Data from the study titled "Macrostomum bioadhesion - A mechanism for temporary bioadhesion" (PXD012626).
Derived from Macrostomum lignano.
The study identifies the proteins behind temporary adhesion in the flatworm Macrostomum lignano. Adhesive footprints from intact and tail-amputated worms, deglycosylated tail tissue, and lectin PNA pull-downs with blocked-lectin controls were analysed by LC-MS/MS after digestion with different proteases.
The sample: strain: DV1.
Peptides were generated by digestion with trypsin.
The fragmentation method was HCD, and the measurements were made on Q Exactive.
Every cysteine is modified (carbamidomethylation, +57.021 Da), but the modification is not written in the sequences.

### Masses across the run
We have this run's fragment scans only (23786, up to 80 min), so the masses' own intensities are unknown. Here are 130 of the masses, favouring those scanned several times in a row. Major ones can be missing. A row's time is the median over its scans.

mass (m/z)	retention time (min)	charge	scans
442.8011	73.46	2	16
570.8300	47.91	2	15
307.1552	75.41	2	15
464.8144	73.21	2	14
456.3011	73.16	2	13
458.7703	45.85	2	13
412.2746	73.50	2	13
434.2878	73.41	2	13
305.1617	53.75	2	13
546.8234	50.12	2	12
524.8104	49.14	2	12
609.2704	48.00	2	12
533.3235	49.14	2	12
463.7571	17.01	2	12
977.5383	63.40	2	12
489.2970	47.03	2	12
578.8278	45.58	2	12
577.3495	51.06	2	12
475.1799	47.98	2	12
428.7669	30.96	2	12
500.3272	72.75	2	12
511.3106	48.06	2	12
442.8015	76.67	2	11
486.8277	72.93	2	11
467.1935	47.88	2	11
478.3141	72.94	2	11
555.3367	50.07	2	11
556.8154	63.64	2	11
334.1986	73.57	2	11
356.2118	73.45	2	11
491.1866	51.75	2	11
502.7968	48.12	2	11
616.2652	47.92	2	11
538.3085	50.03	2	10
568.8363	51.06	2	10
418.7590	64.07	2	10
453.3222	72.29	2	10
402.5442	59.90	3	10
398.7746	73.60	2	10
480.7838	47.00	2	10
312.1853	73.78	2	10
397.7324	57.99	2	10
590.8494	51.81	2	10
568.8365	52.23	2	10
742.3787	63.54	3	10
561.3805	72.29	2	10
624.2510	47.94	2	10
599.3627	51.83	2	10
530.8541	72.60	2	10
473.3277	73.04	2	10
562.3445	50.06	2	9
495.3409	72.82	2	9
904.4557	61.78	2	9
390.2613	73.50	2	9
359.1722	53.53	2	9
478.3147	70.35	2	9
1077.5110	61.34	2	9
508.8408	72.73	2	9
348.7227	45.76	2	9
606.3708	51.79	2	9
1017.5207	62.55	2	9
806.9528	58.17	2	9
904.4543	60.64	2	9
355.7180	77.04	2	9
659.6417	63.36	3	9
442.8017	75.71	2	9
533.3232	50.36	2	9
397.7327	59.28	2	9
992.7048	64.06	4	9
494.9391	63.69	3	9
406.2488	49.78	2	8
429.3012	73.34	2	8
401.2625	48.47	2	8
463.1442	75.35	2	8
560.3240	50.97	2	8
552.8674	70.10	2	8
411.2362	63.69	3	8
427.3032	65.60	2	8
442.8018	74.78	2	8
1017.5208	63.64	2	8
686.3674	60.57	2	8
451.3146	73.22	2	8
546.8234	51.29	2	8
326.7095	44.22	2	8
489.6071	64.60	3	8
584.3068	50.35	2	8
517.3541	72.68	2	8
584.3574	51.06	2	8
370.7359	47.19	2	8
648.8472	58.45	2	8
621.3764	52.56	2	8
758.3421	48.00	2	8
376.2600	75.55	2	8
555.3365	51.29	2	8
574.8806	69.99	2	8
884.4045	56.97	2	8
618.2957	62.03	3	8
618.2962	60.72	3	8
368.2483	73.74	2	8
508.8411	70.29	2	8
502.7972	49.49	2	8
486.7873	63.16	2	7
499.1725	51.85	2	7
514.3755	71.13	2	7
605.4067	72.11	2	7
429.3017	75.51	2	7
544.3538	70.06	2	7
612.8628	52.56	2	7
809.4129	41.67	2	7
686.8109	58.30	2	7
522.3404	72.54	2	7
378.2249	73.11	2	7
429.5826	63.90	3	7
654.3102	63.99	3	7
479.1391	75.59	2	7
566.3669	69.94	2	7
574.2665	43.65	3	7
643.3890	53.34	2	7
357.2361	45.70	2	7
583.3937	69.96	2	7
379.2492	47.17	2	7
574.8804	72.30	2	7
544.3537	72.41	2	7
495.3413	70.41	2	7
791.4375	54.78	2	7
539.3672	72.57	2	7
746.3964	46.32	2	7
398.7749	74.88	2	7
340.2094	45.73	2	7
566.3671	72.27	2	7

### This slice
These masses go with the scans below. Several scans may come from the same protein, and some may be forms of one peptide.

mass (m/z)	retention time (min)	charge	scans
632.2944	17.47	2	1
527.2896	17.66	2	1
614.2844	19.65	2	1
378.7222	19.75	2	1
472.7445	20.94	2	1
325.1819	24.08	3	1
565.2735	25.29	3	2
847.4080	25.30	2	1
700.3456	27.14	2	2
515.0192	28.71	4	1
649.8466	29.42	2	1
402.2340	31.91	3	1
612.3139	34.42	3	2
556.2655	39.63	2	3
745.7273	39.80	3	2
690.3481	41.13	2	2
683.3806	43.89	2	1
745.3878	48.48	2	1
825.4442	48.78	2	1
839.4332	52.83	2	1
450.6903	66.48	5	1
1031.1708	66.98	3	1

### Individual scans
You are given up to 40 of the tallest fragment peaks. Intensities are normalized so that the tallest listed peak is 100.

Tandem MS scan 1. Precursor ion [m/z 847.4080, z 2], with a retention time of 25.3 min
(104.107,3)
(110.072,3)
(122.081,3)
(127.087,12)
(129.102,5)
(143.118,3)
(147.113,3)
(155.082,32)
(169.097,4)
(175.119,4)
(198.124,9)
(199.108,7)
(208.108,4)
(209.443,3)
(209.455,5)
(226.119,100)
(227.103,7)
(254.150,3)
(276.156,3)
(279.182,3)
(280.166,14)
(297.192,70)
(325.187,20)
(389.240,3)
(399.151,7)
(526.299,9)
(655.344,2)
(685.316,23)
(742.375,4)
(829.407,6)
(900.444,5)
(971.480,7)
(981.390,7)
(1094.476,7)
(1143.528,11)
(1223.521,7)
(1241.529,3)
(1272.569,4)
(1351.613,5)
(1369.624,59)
Fragment annotation: [(110.07, "imm(H)"), (127.09, "a2"), (129.10, "y1-H2O"), (147.11, "y1"), (155.08, "b2"), (169.10, "int. PA"), (198.12, "a3"), (199.11, "int. PE-CO"), (208.11, "b3-H2O"), (226.12, "b3"), (227.10, "int. PE"), (276.16, "y2"), (297.19, "a4"), (325.19, "b4"), (389.24, "y3"), (399.15, "int. PEGD"), (526.30, "y4"), (655.34, "y5"), (685.32, "y13^2"), (742.38, "y6"), (829.41, "y7"), (900.44, "y8"), (971.48, "y9"), (1143.53, "y11"), (1272.57, "y12"), (1351.61, "y13-H2O"), (1369.62, "y13")]
Proposed peptides:
  GPAVPEGDAASSEHLEK, probability 0.99

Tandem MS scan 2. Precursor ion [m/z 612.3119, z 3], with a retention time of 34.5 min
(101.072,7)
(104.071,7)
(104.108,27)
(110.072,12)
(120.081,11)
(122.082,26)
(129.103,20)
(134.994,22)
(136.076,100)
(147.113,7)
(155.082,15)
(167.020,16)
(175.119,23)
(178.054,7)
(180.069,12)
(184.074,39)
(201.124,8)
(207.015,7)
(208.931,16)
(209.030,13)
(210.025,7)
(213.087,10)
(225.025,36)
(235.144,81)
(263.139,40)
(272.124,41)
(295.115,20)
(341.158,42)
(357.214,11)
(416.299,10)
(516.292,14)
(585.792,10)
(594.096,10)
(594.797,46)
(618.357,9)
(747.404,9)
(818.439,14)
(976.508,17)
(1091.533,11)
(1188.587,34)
Fragment annotation: [(136.08, "imm(Y)"), (175.12, "y1"), (213.09, "int. PD"), (235.14, "a2"), (263.14, "b2"), (272.12, "int. VGD"), (357.21, "int. DIK"), (416.30, "y3"), (585.79, "y11-H2O^2"), (594.80, "y11^2"), (618.36, "y5"), (747.40, "y6"), (818.44, "y7"), (976.51, "y9"), (1091.53, "y10"), (1188.59, "y11")]
Proposed peptides:
  VYVGDLPDGTAESDIKR, probability 0.99

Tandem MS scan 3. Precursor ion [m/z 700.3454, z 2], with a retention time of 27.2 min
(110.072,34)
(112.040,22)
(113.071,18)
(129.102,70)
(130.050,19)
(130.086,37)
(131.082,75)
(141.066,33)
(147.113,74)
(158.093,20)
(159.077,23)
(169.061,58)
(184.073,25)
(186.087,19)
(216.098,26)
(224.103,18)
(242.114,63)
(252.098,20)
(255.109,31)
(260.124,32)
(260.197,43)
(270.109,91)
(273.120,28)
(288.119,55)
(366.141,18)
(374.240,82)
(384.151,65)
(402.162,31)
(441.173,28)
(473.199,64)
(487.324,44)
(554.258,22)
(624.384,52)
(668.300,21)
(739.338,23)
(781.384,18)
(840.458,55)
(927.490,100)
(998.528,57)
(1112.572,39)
Fragment annotation: [(110.07, "imm(H)"), (129.10, "y1-H2O"), (130.05, "b1"), (130.09, "y1-NH3"), (147.11, "y1"), (158.09, "int. NA-CO"), (159.08, "a2"), (169.06, "b2-H2O"), (186.09, "int. NA"), (216.10, "int. TN"), (255.11, "int. GTN-H2O"), (260.12, "a3"), (260.20, "y2"), (270.11, "b3-H2O"), (273.12, "int. GTN"), (288.12, "b3"), (374.24, "y3"), (384.15, "b4-H2O"), (402.16, "b4"), (441.17, "int. SSEH"), (473.20, "b5"), (487.32, "y4"), (624.38, "y5"), (840.46, "y7"), (927.49, "y8"), (998.53, "y9"), (1112.57, "y10")]
Proposed peptides:
  [Acetyl]-SGTNASSEHINLK, probability 0.99

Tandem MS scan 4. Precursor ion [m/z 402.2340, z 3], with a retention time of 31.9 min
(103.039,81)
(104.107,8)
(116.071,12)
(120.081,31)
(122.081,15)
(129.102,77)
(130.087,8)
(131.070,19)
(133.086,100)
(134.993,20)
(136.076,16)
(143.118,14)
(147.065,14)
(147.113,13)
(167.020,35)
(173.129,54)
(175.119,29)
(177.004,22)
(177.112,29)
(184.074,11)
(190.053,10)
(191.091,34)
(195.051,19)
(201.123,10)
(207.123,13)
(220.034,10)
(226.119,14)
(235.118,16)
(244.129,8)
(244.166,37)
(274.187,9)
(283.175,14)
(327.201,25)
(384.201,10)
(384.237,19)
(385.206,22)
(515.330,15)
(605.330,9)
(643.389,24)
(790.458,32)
Fragment annotation: [(120.08, "imm(F)"), (143.12, "a2"), (175.12, "y1"), (274.19, "y2"), (384.24, "y3-H2O"), (515.33, "y4"), (643.39, "y5"), (790.46, "y6")]
Proposed peptides:
  VADKFQLQVR selected as M+1, probability 0.90

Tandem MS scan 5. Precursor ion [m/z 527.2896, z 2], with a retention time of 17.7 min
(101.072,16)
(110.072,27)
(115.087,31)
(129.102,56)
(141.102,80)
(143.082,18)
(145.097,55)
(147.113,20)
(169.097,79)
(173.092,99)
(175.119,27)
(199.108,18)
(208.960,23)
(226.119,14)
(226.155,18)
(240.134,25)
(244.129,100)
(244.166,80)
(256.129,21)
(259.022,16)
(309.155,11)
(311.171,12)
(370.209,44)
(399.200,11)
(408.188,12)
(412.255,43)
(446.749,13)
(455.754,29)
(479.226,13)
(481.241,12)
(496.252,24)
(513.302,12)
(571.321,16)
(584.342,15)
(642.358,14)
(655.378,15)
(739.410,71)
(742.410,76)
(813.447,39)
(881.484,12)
Fragment annotation: [(129.10, "y1-H2O"), (145.10, "a2"), (147.11, "y1"), (173.09, "b2"), (226.12, "b3-H2O"), (226.16, "y2-H2O"), (240.13, "int. AAP"), (244.13, "b3"), (244.17, "y2"), (311.17, "int. AAAP"), (370.21, "y8^2"), (496.25, "int. PAAANA"), (571.32, "y6"), (642.36, "y7"), (739.41, "y8"), (881.48, "y10")]
Proposed peptides:
  TAAAPAAANAPK, probability 0.85
  AAPASAATPAPK selected as M+1, probability 0.10
Another sequence also explains some of the peaks.

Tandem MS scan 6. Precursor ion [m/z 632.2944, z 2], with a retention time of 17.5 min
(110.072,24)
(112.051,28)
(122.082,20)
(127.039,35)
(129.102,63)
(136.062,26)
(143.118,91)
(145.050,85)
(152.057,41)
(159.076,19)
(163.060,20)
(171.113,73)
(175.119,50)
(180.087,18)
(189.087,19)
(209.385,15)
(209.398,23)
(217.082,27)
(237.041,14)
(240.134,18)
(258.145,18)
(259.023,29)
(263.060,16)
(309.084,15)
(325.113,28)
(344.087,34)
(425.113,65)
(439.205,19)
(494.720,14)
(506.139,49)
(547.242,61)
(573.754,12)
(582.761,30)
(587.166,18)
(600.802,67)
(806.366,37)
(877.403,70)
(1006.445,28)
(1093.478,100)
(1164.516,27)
Fragment annotation: [(143.12, "a2"), (171.11, "b2"), (175.12, "y1"), (240.13, "b3-H2O"), (258.15, "b3"), (439.21, "y9^2"), (494.72, "y10-H2O^2"), (547.24, "y11^2"), (877.40, "y9"), (1006.45, "y10"), (1093.48, "y11")]
Proposed peptides:
  AVSEGDSASVADR, probability 0.75
  none of these, probability 0.25

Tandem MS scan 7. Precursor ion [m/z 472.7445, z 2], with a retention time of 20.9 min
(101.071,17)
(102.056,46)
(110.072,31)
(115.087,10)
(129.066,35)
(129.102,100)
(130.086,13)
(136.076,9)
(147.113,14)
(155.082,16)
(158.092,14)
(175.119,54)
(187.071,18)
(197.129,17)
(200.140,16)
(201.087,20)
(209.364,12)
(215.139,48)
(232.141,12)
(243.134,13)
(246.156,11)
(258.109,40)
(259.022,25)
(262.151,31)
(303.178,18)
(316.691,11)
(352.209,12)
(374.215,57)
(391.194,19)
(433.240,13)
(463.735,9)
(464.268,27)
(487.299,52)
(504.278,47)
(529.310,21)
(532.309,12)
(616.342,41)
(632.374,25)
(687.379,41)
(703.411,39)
Fragment annotation: [(101.07, "a2"), (102.06, "imm(E)"), (129.07, "b2"), (158.09, "y1-NH3"), (175.12, "y1"), (232.14, "y2"), (258.11, "b3"), (303.18, "y3"), (374.22, "y4"), (463.74, "precursor-H2O^2"), (487.30, "y5"), (616.34, "y6"), (687.38, "y7")]
Proposed peptides:
  AGEAEIAAGR, probability 0.99
Likely co-fragmented peptide: ELAKLESR [z=2] - b2 243.13, y2 262.15, y3 391.19, y4 504.28, y5 632.37, y6 703.41

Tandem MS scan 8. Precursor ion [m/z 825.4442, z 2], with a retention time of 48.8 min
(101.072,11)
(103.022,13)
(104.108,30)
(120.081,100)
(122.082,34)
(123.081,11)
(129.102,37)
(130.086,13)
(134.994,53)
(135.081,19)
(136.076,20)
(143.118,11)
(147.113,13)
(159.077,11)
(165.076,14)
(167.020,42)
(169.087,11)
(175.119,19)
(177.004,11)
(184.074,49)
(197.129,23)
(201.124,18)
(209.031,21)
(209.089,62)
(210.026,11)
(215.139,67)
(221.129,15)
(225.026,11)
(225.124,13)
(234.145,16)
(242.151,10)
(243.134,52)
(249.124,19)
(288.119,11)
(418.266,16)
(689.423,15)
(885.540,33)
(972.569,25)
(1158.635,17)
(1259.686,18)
Fragment annotation: [(120.08, "imm(F)"), (129.10, "y1-H2O"), (130.09, "y1-NH3"), (147.11, "y1"), (215.14, "a2"), (225.12, "b2-H2O"), (234.15, "y2"), (242.15, "int. GLA"), (243.13, "b2"), (288.12, "int. TGE"), (418.27, "y4"), (689.42, "y7"), (885.54, "y9"), (972.57, "y10"), (1158.64, "y12"), (1259.69, "y13")]
Proposed peptides:
  ELFTGESPVTGLALSK selected as M+1, probability 0.99

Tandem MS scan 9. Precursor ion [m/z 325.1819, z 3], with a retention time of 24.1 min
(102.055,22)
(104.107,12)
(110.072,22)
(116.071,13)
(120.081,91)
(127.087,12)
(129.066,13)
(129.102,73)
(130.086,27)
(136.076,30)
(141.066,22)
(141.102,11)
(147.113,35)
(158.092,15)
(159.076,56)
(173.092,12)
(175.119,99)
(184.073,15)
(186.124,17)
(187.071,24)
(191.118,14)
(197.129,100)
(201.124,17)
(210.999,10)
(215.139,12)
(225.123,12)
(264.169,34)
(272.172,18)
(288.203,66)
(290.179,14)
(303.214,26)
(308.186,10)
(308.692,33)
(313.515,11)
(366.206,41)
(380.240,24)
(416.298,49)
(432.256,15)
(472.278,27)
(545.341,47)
Fragment annotation: [(102.06, "a1"), (158.09, "y1-NH3"), (175.12, "y1"), (215.14, "a2"), (225.12, "b2-H2O"), (264.17, "y4-H2O^2"), (303.21, "y2"), (308.69, "y5^2"), (366.21, "y6^2"), (416.30, "y3"), (545.34, "y4")]
Proposed peptides:
  ELDAELKR, probability 0.99

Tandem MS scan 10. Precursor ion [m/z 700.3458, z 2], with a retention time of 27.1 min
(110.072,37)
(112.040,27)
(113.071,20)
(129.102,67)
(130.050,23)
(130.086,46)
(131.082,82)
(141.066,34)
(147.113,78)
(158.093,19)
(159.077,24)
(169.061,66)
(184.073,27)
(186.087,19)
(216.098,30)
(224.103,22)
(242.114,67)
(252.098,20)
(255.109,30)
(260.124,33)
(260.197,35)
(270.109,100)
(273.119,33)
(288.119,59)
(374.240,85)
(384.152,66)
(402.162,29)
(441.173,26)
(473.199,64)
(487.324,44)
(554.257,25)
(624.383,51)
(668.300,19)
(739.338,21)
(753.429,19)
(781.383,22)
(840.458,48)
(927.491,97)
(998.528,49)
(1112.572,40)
Same precursor as scan 3 and at about the same time. Shared peaks include that scan's y2, y3, y4, y5, y7, y8, y9 and y10.
Fragment annotation: [(110.07, "imm(H)"), (129.10, "y1-H2O"), (130.05, "b1"), (130.09, "y1-NH3"), (147.11, "y1"), (158.09, "int. NA-CO"), (159.08, "a2"), (169.06, "b2-H2O"), (186.09, "int. NA"), (216.10, "int. TN"), (255.11, "int. GTN-H2O"), (260.12, "a3"), (260.20, "y2"), (270.11, "b3-H2O"), (273.12, "int. GTN"), (288.12, "b3"), (374.24, "y3"), (384.15, "b4-H2O"), (402.16, "b4"), (441.17, "int. SSEH"), (473.20, "b5"), (487.32, "y4"), (624.38, "y5"), (753.43, "y6"), (840.46, "y7"), (927.49, "y8"), (998.53, "y9"), (1112.57, "y10")]
Proposed peptides:
  [Acetyl]-SGTNASSEHINLK, probability 0.99

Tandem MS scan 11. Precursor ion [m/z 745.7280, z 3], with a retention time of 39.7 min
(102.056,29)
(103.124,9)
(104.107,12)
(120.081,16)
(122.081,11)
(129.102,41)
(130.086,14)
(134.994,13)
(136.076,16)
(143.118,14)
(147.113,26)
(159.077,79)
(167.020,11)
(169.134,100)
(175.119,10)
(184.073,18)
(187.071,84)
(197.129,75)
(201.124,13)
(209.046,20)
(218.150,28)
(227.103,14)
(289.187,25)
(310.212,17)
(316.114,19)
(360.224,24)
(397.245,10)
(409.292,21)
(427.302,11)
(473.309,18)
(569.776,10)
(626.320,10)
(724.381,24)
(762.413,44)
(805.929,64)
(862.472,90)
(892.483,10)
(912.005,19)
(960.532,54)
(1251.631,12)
Fragment annotation: [(102.06, "imm(E)"), (129.10, "y1-H2O"), (130.09, "y1-NH3"), (147.11, "y1"), (159.08, "a2"), (169.13, "int. PV-CO"), (187.07, "b2"), (197.13, "int. PV"), (201.12, "y2-NH3"), (218.15, "y2"), (227.10, "int. EP"), (289.19, "y3"), (310.21, "int. PVL"), (316.11, "b3"), (360.22, "y4"), (397.25, "int. PVLS"), (473.31, "y5"), (762.41, "y16^2"), (805.93, "y17^2"), (862.47, "y18^2"), (912.01, "y19^2"), (960.53, "y20^2")]
Proposed peptides:
  DAEPVLSPVRPDAASAADIAAAK, probability 0.99

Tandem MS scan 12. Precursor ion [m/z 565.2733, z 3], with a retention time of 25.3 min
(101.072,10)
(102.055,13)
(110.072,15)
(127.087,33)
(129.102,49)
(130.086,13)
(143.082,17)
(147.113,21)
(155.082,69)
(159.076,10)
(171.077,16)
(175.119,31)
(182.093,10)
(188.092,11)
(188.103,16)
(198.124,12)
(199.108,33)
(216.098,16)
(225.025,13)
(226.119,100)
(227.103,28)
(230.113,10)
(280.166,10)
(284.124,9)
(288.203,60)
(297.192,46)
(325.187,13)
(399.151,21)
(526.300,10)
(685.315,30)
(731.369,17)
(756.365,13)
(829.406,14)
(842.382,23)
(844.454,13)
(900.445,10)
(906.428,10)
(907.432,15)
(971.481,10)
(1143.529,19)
Same neutral mass as scan 1, in a different charge state and at about the same time. The peaks in common include that scan's b4, y1, y4, y7, y8, y9, y11 and y13^2.
Fragment annotation: [(102.06, "imm(E)"), (110.07, "imm(H)"), (127.09, "a2"), (129.10, "y1-H2O"), (130.09, "y1-NH3"), (143.08, "int. AA"), (147.11, "y1"), (155.08, "b2"), (159.08, "int. AS"), (198.12, "a3"), (199.11, "int. PE-CO"), (226.12, "b3"), (227.10, "int. PE"), (230.11, "int. AAS"), (284.12, "int. PEG"), (297.19, "a4"), (325.19, "b4"), (399.15, "int. PEGD"), (526.30, "y4"), (685.32, "y13^2"), (829.41, "y7"), (900.45, "y8"), (971.48, "y9"), (1143.53, "y11")]
Proposed peptides:
  GPAVPEGDAASSEHLEK, probability 0.99

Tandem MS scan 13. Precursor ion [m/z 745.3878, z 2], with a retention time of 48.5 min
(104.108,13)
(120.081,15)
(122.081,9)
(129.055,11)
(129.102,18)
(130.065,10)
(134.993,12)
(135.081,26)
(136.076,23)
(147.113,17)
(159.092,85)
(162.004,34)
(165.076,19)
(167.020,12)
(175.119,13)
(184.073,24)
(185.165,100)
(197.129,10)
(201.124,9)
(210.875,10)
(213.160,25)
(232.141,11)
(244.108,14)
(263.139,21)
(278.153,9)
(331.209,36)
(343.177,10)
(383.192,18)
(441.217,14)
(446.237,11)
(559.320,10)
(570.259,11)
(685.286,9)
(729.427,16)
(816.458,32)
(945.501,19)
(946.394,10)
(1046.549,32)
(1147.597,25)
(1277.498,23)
Fragment annotation: [(129.10, "a2"), (159.09, "imm(W)"), (175.12, "y1"), (232.14, "y2"), (331.21, "y3"), (343.18, "b3"), (446.24, "y4"), (559.32, "y5"), (729.43, "y7"), (816.46, "y8"), (945.50, "y9"), (1046.55, "y10"), (1147.60, "y11")]
Proposed peptides:
  VGWTTESGLLDVGR, probability 0.99
Likely co-fragmented peptide: LVDSENFDEYMK [z=2] - y1 147.11, b2 213.16, y2 278.15, y3 441.22, y4 570.26, y5 685.29, y7 946.39, y10 1277.50

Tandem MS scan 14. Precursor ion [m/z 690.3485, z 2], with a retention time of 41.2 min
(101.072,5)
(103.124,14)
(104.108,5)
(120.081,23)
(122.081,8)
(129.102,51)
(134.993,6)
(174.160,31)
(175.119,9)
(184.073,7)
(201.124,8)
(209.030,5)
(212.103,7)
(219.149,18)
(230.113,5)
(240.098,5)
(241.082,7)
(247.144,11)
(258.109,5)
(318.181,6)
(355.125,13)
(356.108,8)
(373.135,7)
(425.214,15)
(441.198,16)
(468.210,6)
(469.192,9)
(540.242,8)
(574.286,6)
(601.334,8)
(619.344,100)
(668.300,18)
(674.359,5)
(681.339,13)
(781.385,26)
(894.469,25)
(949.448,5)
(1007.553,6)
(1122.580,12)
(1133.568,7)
Fragment annotation: [(101.07, "a1"), (175.12, "y1"), (230.11, "a2"), (240.10, "b2-H2O"), (241.08, "b2-NH3"), (258.11, "b2"), (355.13, "b3-H2O"), (356.11, "b3-NH3"), (373.14, "b3"), (425.21, "y3"), (468.21, "b4-H2O"), (469.19, "b4-NH3"), (540.24, "y4"), (668.30, "y5"), (681.34, "precursor-H2O^2"), (781.39, "y6"), (894.47, "y7"), (1007.55, "y8"), (1122.58, "y9")]
Proposed peptides:
  QEDILLQDYSR, probability 0.90

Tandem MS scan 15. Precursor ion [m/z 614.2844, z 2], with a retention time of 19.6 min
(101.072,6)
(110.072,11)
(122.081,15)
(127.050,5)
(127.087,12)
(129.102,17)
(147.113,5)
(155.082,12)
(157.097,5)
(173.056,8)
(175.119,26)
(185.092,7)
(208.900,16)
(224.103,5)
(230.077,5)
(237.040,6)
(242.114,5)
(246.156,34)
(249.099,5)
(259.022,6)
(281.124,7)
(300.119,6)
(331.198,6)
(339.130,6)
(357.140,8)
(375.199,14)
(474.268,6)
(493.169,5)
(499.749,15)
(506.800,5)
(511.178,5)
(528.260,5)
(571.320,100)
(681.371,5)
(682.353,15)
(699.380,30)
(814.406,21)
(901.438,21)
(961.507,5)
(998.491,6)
Fragment annotation: [(101.07, "imm(Q)"), (127.09, "int. GP-CO"), (155.08, "int. GP"), (157.10, "int. PS-CO"), (173.06, "b2"), (175.12, "y1"), (185.09, "int. PS"), (224.10, "int. GPS-H2O"), (230.08, "b3"), (242.11, "int. GPS"), (246.16, "y2"), (300.12, "int. PSD"), (357.14, "int. DGPS"), (375.20, "y3"), (474.27, "y4"), (499.75, "y9^2"), (511.18, "b6-H2O"), (528.26, "y10^2"), (571.32, "y5"), (681.37, "y6-H2O"), (682.35, "y6-NH3"), (699.38, "y6"), (814.41, "y7"), (901.44, "y8"), (998.49, "y9")]
Proposed peptides:
  GDGPSDQPVEAR, probability 0.99

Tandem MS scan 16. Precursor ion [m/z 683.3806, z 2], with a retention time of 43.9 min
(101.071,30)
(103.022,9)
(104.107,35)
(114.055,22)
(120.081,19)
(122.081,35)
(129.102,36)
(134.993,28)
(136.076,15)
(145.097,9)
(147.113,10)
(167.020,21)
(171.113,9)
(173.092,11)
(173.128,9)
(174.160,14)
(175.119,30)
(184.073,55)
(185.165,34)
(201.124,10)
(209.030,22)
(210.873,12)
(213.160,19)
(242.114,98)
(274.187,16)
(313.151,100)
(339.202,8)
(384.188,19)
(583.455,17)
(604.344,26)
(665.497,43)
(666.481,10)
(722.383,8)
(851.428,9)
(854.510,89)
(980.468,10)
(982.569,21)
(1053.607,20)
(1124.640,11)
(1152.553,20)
Fragment annotation: [(101.07, "imm(Q)"), (114.06, "b1"), (175.12, "y1"), (242.11, "b2"), (274.19, "y2"), (313.15, "b3"), (339.20, "int. QPL"), (384.19, "b4"), (722.38, "b7"), (854.51, "y7"), (982.57, "y8"), (1053.61, "y9"), (1124.64, "y10")]
Proposed peptides:
  [Acetyl]-AQAAQPLQLEVR, probability 0.99

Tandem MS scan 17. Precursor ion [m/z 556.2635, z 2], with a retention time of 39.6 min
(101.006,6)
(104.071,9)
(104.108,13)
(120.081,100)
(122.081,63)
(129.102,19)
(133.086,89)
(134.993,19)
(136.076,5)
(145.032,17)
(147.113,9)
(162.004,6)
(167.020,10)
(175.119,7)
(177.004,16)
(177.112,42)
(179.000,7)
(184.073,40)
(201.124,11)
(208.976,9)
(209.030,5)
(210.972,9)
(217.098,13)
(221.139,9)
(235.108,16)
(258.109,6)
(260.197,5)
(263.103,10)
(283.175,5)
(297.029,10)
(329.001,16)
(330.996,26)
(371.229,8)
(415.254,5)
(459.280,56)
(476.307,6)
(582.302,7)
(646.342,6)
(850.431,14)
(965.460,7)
Fragment annotation: no assignments
Proposed peptides: unidentified

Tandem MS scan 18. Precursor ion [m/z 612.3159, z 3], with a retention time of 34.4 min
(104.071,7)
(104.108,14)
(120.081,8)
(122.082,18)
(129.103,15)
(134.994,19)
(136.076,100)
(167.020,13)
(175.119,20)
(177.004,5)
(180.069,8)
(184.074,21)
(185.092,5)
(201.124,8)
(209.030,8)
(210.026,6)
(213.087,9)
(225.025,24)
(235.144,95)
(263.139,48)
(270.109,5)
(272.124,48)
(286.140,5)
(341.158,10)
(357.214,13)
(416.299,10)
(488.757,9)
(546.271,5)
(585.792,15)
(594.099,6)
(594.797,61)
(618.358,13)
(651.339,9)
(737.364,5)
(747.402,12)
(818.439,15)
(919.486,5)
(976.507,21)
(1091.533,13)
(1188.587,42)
Same precursor as scan 2 and at about the same time. Shared peaks include that scan's y3, y5, y6, y7, y9, y10, y11 and y11^2.
Fragment annotation: [(136.08, "imm(Y)"), (175.12, "y1"), (185.09, "int. PD-CO"), (213.09, "int. PD"), (235.14, "a2"), (263.14, "b2"), (270.11, "int. PDG"), (272.12, "int. VGD"), (286.14, "int. GDL"), (357.21, "int. DIK"), (416.30, "y3"), (488.76, "y9^2"), (546.27, "y10^2"), (585.79, "y11-H2O^2"), (594.80, "y11^2"), (618.36, "y5"), (651.34, "y12^2"), (737.36, "y14^2"), (747.40, "y6"), (818.44, "y7"), (919.49, "y8"), (976.51, "y9"), (1091.53, "y10"), (1188.59, "y11")]
Proposed peptides:
  VYVGDLPDGTAESDIKR, probability 0.90

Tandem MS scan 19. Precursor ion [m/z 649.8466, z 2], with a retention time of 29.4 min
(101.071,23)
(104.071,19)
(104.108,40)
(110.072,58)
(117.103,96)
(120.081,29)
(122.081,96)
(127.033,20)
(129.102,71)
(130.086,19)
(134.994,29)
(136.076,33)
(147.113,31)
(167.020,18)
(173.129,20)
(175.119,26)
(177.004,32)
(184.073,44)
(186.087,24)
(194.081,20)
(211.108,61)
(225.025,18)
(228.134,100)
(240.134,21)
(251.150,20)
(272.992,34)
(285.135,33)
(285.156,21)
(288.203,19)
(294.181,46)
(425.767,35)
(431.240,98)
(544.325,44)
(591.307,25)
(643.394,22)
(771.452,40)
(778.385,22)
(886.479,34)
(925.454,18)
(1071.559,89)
Fragment annotation: [(101.07, "imm(Q)"), (110.07, "imm(H)"), (120.08, "imm(F)"), (129.10, "y1-H2O"), (130.09, "y1-NH3"), (147.11, "y1"), (186.09, "int. QG"), (211.11, "b2-NH3"), (228.13, "b2"), (251.15, "int. IH"), (285.14, "int. HF"), (285.16, "b3"), (294.18, "y2"), (431.24, "y3"), (544.33, "y4"), (591.31, "y11-H2O^2"), (643.39, "y5"), (771.45, "y7"), (886.48, "y8"), (1071.56, "y10")]
Proposed peptides:
  VQGQDGAVIHFK, probability 0.99

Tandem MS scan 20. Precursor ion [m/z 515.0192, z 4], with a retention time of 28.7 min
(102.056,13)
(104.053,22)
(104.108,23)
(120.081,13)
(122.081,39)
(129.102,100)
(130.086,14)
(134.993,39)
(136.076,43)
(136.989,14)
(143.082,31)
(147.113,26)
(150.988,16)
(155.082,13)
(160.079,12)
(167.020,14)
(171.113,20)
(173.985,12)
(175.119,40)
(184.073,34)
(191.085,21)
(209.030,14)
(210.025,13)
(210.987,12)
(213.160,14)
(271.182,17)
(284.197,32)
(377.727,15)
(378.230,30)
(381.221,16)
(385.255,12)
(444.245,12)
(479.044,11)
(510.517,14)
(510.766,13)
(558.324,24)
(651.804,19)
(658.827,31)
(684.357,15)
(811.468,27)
Fragment annotation: [(102.06, "a1"), (136.08, "imm(Y)"), (175.12, "y1"), (271.18, "y4^2"), (378.23, "y6^2"), (385.26, "y3"), (510.52, "precursor-H2O^4"), (510.77, "precursor-NH3^4"), (651.80, "b10^2")]
Proposed peptides:
  EQYDRRPELDVDRPIR, probability 0.90

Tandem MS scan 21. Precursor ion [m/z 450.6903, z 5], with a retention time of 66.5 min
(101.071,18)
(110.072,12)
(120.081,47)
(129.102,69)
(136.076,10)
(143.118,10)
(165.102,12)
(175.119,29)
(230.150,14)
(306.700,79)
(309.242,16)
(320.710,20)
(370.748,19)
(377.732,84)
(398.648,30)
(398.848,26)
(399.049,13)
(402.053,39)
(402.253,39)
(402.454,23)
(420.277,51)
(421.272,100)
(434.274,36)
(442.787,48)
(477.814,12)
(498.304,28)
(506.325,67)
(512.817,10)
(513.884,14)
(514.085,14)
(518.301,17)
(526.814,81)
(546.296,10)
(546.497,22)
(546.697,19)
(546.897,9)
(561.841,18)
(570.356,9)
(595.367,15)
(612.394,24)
Fragment annotation: no assignments
Proposed peptides: not identified

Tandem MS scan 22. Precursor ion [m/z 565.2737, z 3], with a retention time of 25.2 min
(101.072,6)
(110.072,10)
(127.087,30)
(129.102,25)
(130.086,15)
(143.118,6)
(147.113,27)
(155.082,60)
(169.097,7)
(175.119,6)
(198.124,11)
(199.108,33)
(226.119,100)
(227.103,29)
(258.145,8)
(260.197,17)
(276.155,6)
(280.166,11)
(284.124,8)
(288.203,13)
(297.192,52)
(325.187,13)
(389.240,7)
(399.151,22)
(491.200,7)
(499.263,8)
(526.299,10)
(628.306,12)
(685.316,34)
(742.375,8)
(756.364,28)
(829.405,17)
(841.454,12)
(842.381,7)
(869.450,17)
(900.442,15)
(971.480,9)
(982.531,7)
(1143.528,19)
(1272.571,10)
Same precursor as scan 12 and at about the same time. Recurring here: that scan's b4, y1, y4, y7, y8, y9, y11 and y13^2.
Fragment annotation: [(110.07, "imm(H)"), (127.09, "a2"), (129.10, "y1-H2O"), (130.09, "y1-NH3"), (147.11, "y1"), (155.08, "b2"), (169.10, "int. PA"), (198.12, "a3"), (199.11, "int. PE-CO"), (226.12, "b3"), (227.10, "int. PE"), (258.15, "y2-H2O"), (276.16, "y2"), (284.12, "int. PEG"), (297.19, "a4"), (325.19, "b4"), (389.24, "y3"), (399.15, "int. PEGD"), (526.30, "y4"), (685.32, "y13^2"), (742.38, "y6"), (829.41, "y7"), (900.44, "y8"), (971.48, "y9"), (1143.53, "y11"), (1272.57, "y12")]
Proposed peptides:
  GPAVPEGDAASSEHLEK, probability 0.99

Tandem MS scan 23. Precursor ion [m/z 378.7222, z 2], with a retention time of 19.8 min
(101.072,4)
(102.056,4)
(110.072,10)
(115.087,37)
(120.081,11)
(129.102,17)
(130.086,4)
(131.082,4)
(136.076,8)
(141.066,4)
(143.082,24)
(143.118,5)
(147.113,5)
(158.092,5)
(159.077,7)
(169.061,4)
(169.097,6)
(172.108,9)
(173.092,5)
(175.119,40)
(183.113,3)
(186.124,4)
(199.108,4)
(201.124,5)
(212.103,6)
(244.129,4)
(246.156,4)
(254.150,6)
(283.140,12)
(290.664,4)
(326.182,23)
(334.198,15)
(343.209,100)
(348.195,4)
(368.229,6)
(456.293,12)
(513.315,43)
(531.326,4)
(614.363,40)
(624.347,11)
Fragment annotation: [(115.09, "a2"), (131.08, "int. TG-CO"), (141.07, "int. TG-H2O"), (143.08, "b2"), (158.09, "y1-NH3"), (159.08, "int. TG"), (169.10, "int. PA"), (173.09, "int. AT"), (175.12, "y1"), (244.13, "b3"), (246.16, "y2"), (283.14, "b4-H2O"), (326.18, "y3-NH3"), (334.20, "y7-H2O^2"), (343.21, "y3"), (456.29, "y4"), (513.32, "y5"), (614.36, "y6")]
Proposed peptides:
  AATGIPAR, probability 0.99

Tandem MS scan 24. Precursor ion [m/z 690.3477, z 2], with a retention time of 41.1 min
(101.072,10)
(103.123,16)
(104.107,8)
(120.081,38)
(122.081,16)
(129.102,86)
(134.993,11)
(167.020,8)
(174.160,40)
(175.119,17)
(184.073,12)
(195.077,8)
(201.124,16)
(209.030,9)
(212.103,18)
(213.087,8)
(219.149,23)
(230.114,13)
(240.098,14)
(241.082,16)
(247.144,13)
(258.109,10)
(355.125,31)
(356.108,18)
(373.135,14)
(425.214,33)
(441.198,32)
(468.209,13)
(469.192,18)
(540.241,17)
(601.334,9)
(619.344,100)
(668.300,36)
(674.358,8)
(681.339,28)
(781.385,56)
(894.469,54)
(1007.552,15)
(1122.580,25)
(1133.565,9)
The same precursor as scan 14 and at about the same time. Recurring here: scan 14's y1, y3, y4, y5, y6, y7, y8 and y9.
Fragment annotation: [(101.07, "a1"), (175.12, "y1"), (230.11, "a2"), (240.10, "b2-H2O"), (241.08, "b2-NH3"), (258.11, "b2"), (355.13, "b3-H2O"), (356.11, "b3-NH3"), (373.14, "b3"), (425.21, "y3"), (468.21, "b4-H2O"), (469.19, "b4-NH3"), (540.24, "y4"), (668.30, "y5"), (681.34, "precursor-H2O^2"), (781.39, "y6"), (894.47, "y7"), (1007.55, "y8"), (1122.58, "y9")]
Proposed peptides:
  QEDILLQDYSR, probability 0.99

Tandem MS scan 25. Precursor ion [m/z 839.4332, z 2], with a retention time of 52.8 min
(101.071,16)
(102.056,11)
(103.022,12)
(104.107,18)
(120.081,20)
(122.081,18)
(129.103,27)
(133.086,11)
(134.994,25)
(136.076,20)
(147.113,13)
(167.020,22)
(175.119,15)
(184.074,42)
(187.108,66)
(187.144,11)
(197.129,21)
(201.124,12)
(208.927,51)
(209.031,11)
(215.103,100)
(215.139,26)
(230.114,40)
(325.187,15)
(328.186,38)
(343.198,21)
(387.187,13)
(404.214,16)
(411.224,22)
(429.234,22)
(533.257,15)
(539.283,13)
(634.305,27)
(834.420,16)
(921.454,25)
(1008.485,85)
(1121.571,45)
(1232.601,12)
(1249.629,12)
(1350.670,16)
Fragment annotation: [(101.07, "imm(Q)"), (102.06, "imm(E)"), (129.10, "y1-H2O"), (147.11, "y1"), (187.11, "a2"), (187.14, "int. LT-CO"), (197.13, "int. LT-H2O"), (201.12, "int. IS"), (215.10, "b2"), (215.14, "int. LT"), (230.11, "int. TQ"), (325.19, "int. LTQ-H2O"), (328.19, "b3"), (343.20, "int. LTQ"), (387.19, "y3-NH3"), (404.21, "y3"), (411.22, "b4-H2O"), (429.23, "b4"), (533.26, "y4"), (539.28, "b5-H2O"), (634.31, "y5"), (834.42, "y7"), (921.45, "y8"), (1008.49, "y9"), (1121.57, "y10"), (1232.60, "y11-NH3"), (1249.63, "y11"), (1350.67, "y12")]
Proposed peptides:
  DVLTQISSSLTEQEK, probability 0.99

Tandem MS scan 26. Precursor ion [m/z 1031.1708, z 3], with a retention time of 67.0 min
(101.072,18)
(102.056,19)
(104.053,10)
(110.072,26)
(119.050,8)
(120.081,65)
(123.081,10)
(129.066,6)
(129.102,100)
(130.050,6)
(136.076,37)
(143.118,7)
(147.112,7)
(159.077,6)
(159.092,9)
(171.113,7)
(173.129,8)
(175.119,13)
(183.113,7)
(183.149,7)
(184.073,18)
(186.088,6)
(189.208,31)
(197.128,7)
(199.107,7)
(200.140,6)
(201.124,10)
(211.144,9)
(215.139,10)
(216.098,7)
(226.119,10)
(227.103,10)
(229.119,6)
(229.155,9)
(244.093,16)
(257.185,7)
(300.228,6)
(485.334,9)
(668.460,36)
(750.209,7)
Fragment annotation: no assignments
Proposed peptides: unidentified

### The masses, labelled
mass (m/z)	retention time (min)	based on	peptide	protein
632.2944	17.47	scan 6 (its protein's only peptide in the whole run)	AVSEGDSASVADR (uncertain)	Spectrin beta chain (A0A267G281), if the peptide is right (rests on one peptide)
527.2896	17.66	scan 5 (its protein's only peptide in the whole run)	TAAAPAAANAPK	RNase H domain-containing protein (A0A1I8FX77) (rests on one peptide)
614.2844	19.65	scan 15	GDGPSDQPVEAR	B30.2/SPRY domain-containing protein (A0A1I8IMI9)
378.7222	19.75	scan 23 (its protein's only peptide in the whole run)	AATGIPAR	Calponin-homology (CH) domain-containing protein (A0A1I8ITU4) (rests on one peptide)
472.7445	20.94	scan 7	AGEAEIAAGR	non-specific serine/threonine protein kinase (A0A267EUD1)
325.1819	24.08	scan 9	ELDAELKR	non-specific serine/threonine protein kinase (A0A267EUD1)
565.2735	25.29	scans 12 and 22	GPAVPEGDAASSEHLEK	B30.2/SPRY domain-containing protein (A0A1I8IMI9)
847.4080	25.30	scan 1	GPAVPEGDAASSEHLEK	B30.2/SPRY domain-containing protein (A0A1I8IMI9)
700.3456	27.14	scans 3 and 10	[Acetyl]-SGTNASSEHINLK	Small ubiquitin-related modifier (A0A267EYF5)
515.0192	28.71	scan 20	EQYDRRPELDVDRPIR	B30.2/SPRY domain-containing protein (A0A1I8IMI9)
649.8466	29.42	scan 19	VQGQDGAVIHFK	Small ubiquitin-related modifier (A0A267EYF5)
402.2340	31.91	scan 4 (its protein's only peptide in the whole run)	VADKFQLQVR selected as M+1	Arginine kinase (A0A1I8GDQ9) (rests on one peptide)
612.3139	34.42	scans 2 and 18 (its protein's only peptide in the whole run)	VYVGDLPDGTAESDIKR	CCHC-type domain-containing protein (A0A267DI79) (rests on one peptide)
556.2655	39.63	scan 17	unknown	-
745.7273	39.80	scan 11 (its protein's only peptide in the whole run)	DAEPVLSPVRPDAASAADIAAAK	Coronin (A0A267G1U2) (rests on one peptide)
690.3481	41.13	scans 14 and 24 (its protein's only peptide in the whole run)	QEDILLQDYSR	Translocon-associated protein subunit gamma (A0A1I8HH84) (rests on one peptide)
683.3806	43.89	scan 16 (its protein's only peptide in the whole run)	[Acetyl]-AQAAQPLQLEVR	Agenet-like domain-containing protein (A0A267GAI3) (rests on one peptide)
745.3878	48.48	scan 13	VGWTTESGLLDVGR	B30.2/SPRY domain-containing protein (A0A1I8IMI9)
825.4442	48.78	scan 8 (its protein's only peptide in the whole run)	ELFTGESPVTGLALSK selected as M+1	Caprin-1_dimer domain-containing protein (A0A1I8G4E3) (rests on one peptide)
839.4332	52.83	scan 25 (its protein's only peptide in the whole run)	DVLTQISSSLTEQEK	Caprin-1_dimer domain-containing protein (A0A1I8G4E3) (rests on one peptide)
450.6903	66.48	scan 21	unknown	-
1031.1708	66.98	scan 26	unknown	-

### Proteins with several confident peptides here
- Scans 1, 12, 13, 15, 20 and 22: 4 peptides of B30.2/SPRY domain-containing protein (A0A1I8IMI9). These scans cover residues 309-324, 381-392, 610-623 and 895-911 of its 1420 residues.
- Scans 3, 10 and 19: 2 peptides of Small ubiquitin-related modifier (BOX15_Mlig002796g1, A0A267EYF5). These scans cover residues 14-38 of its 100 residues.
- Scans 7 and 9: 2 peptides of non-specific serine/threonine protein kinase (BOX15_Mlig003068g1, A0A267EUD1). These scans cover residues 723-732 and 953-960 of its 1296 residues.
- Scans 8 and 25: 2 peptides of Caprin-1_dimer domain-containing protein (A0A1I8G4E3). These scans cover residues 78-92 and 133-148 of its 662 residues.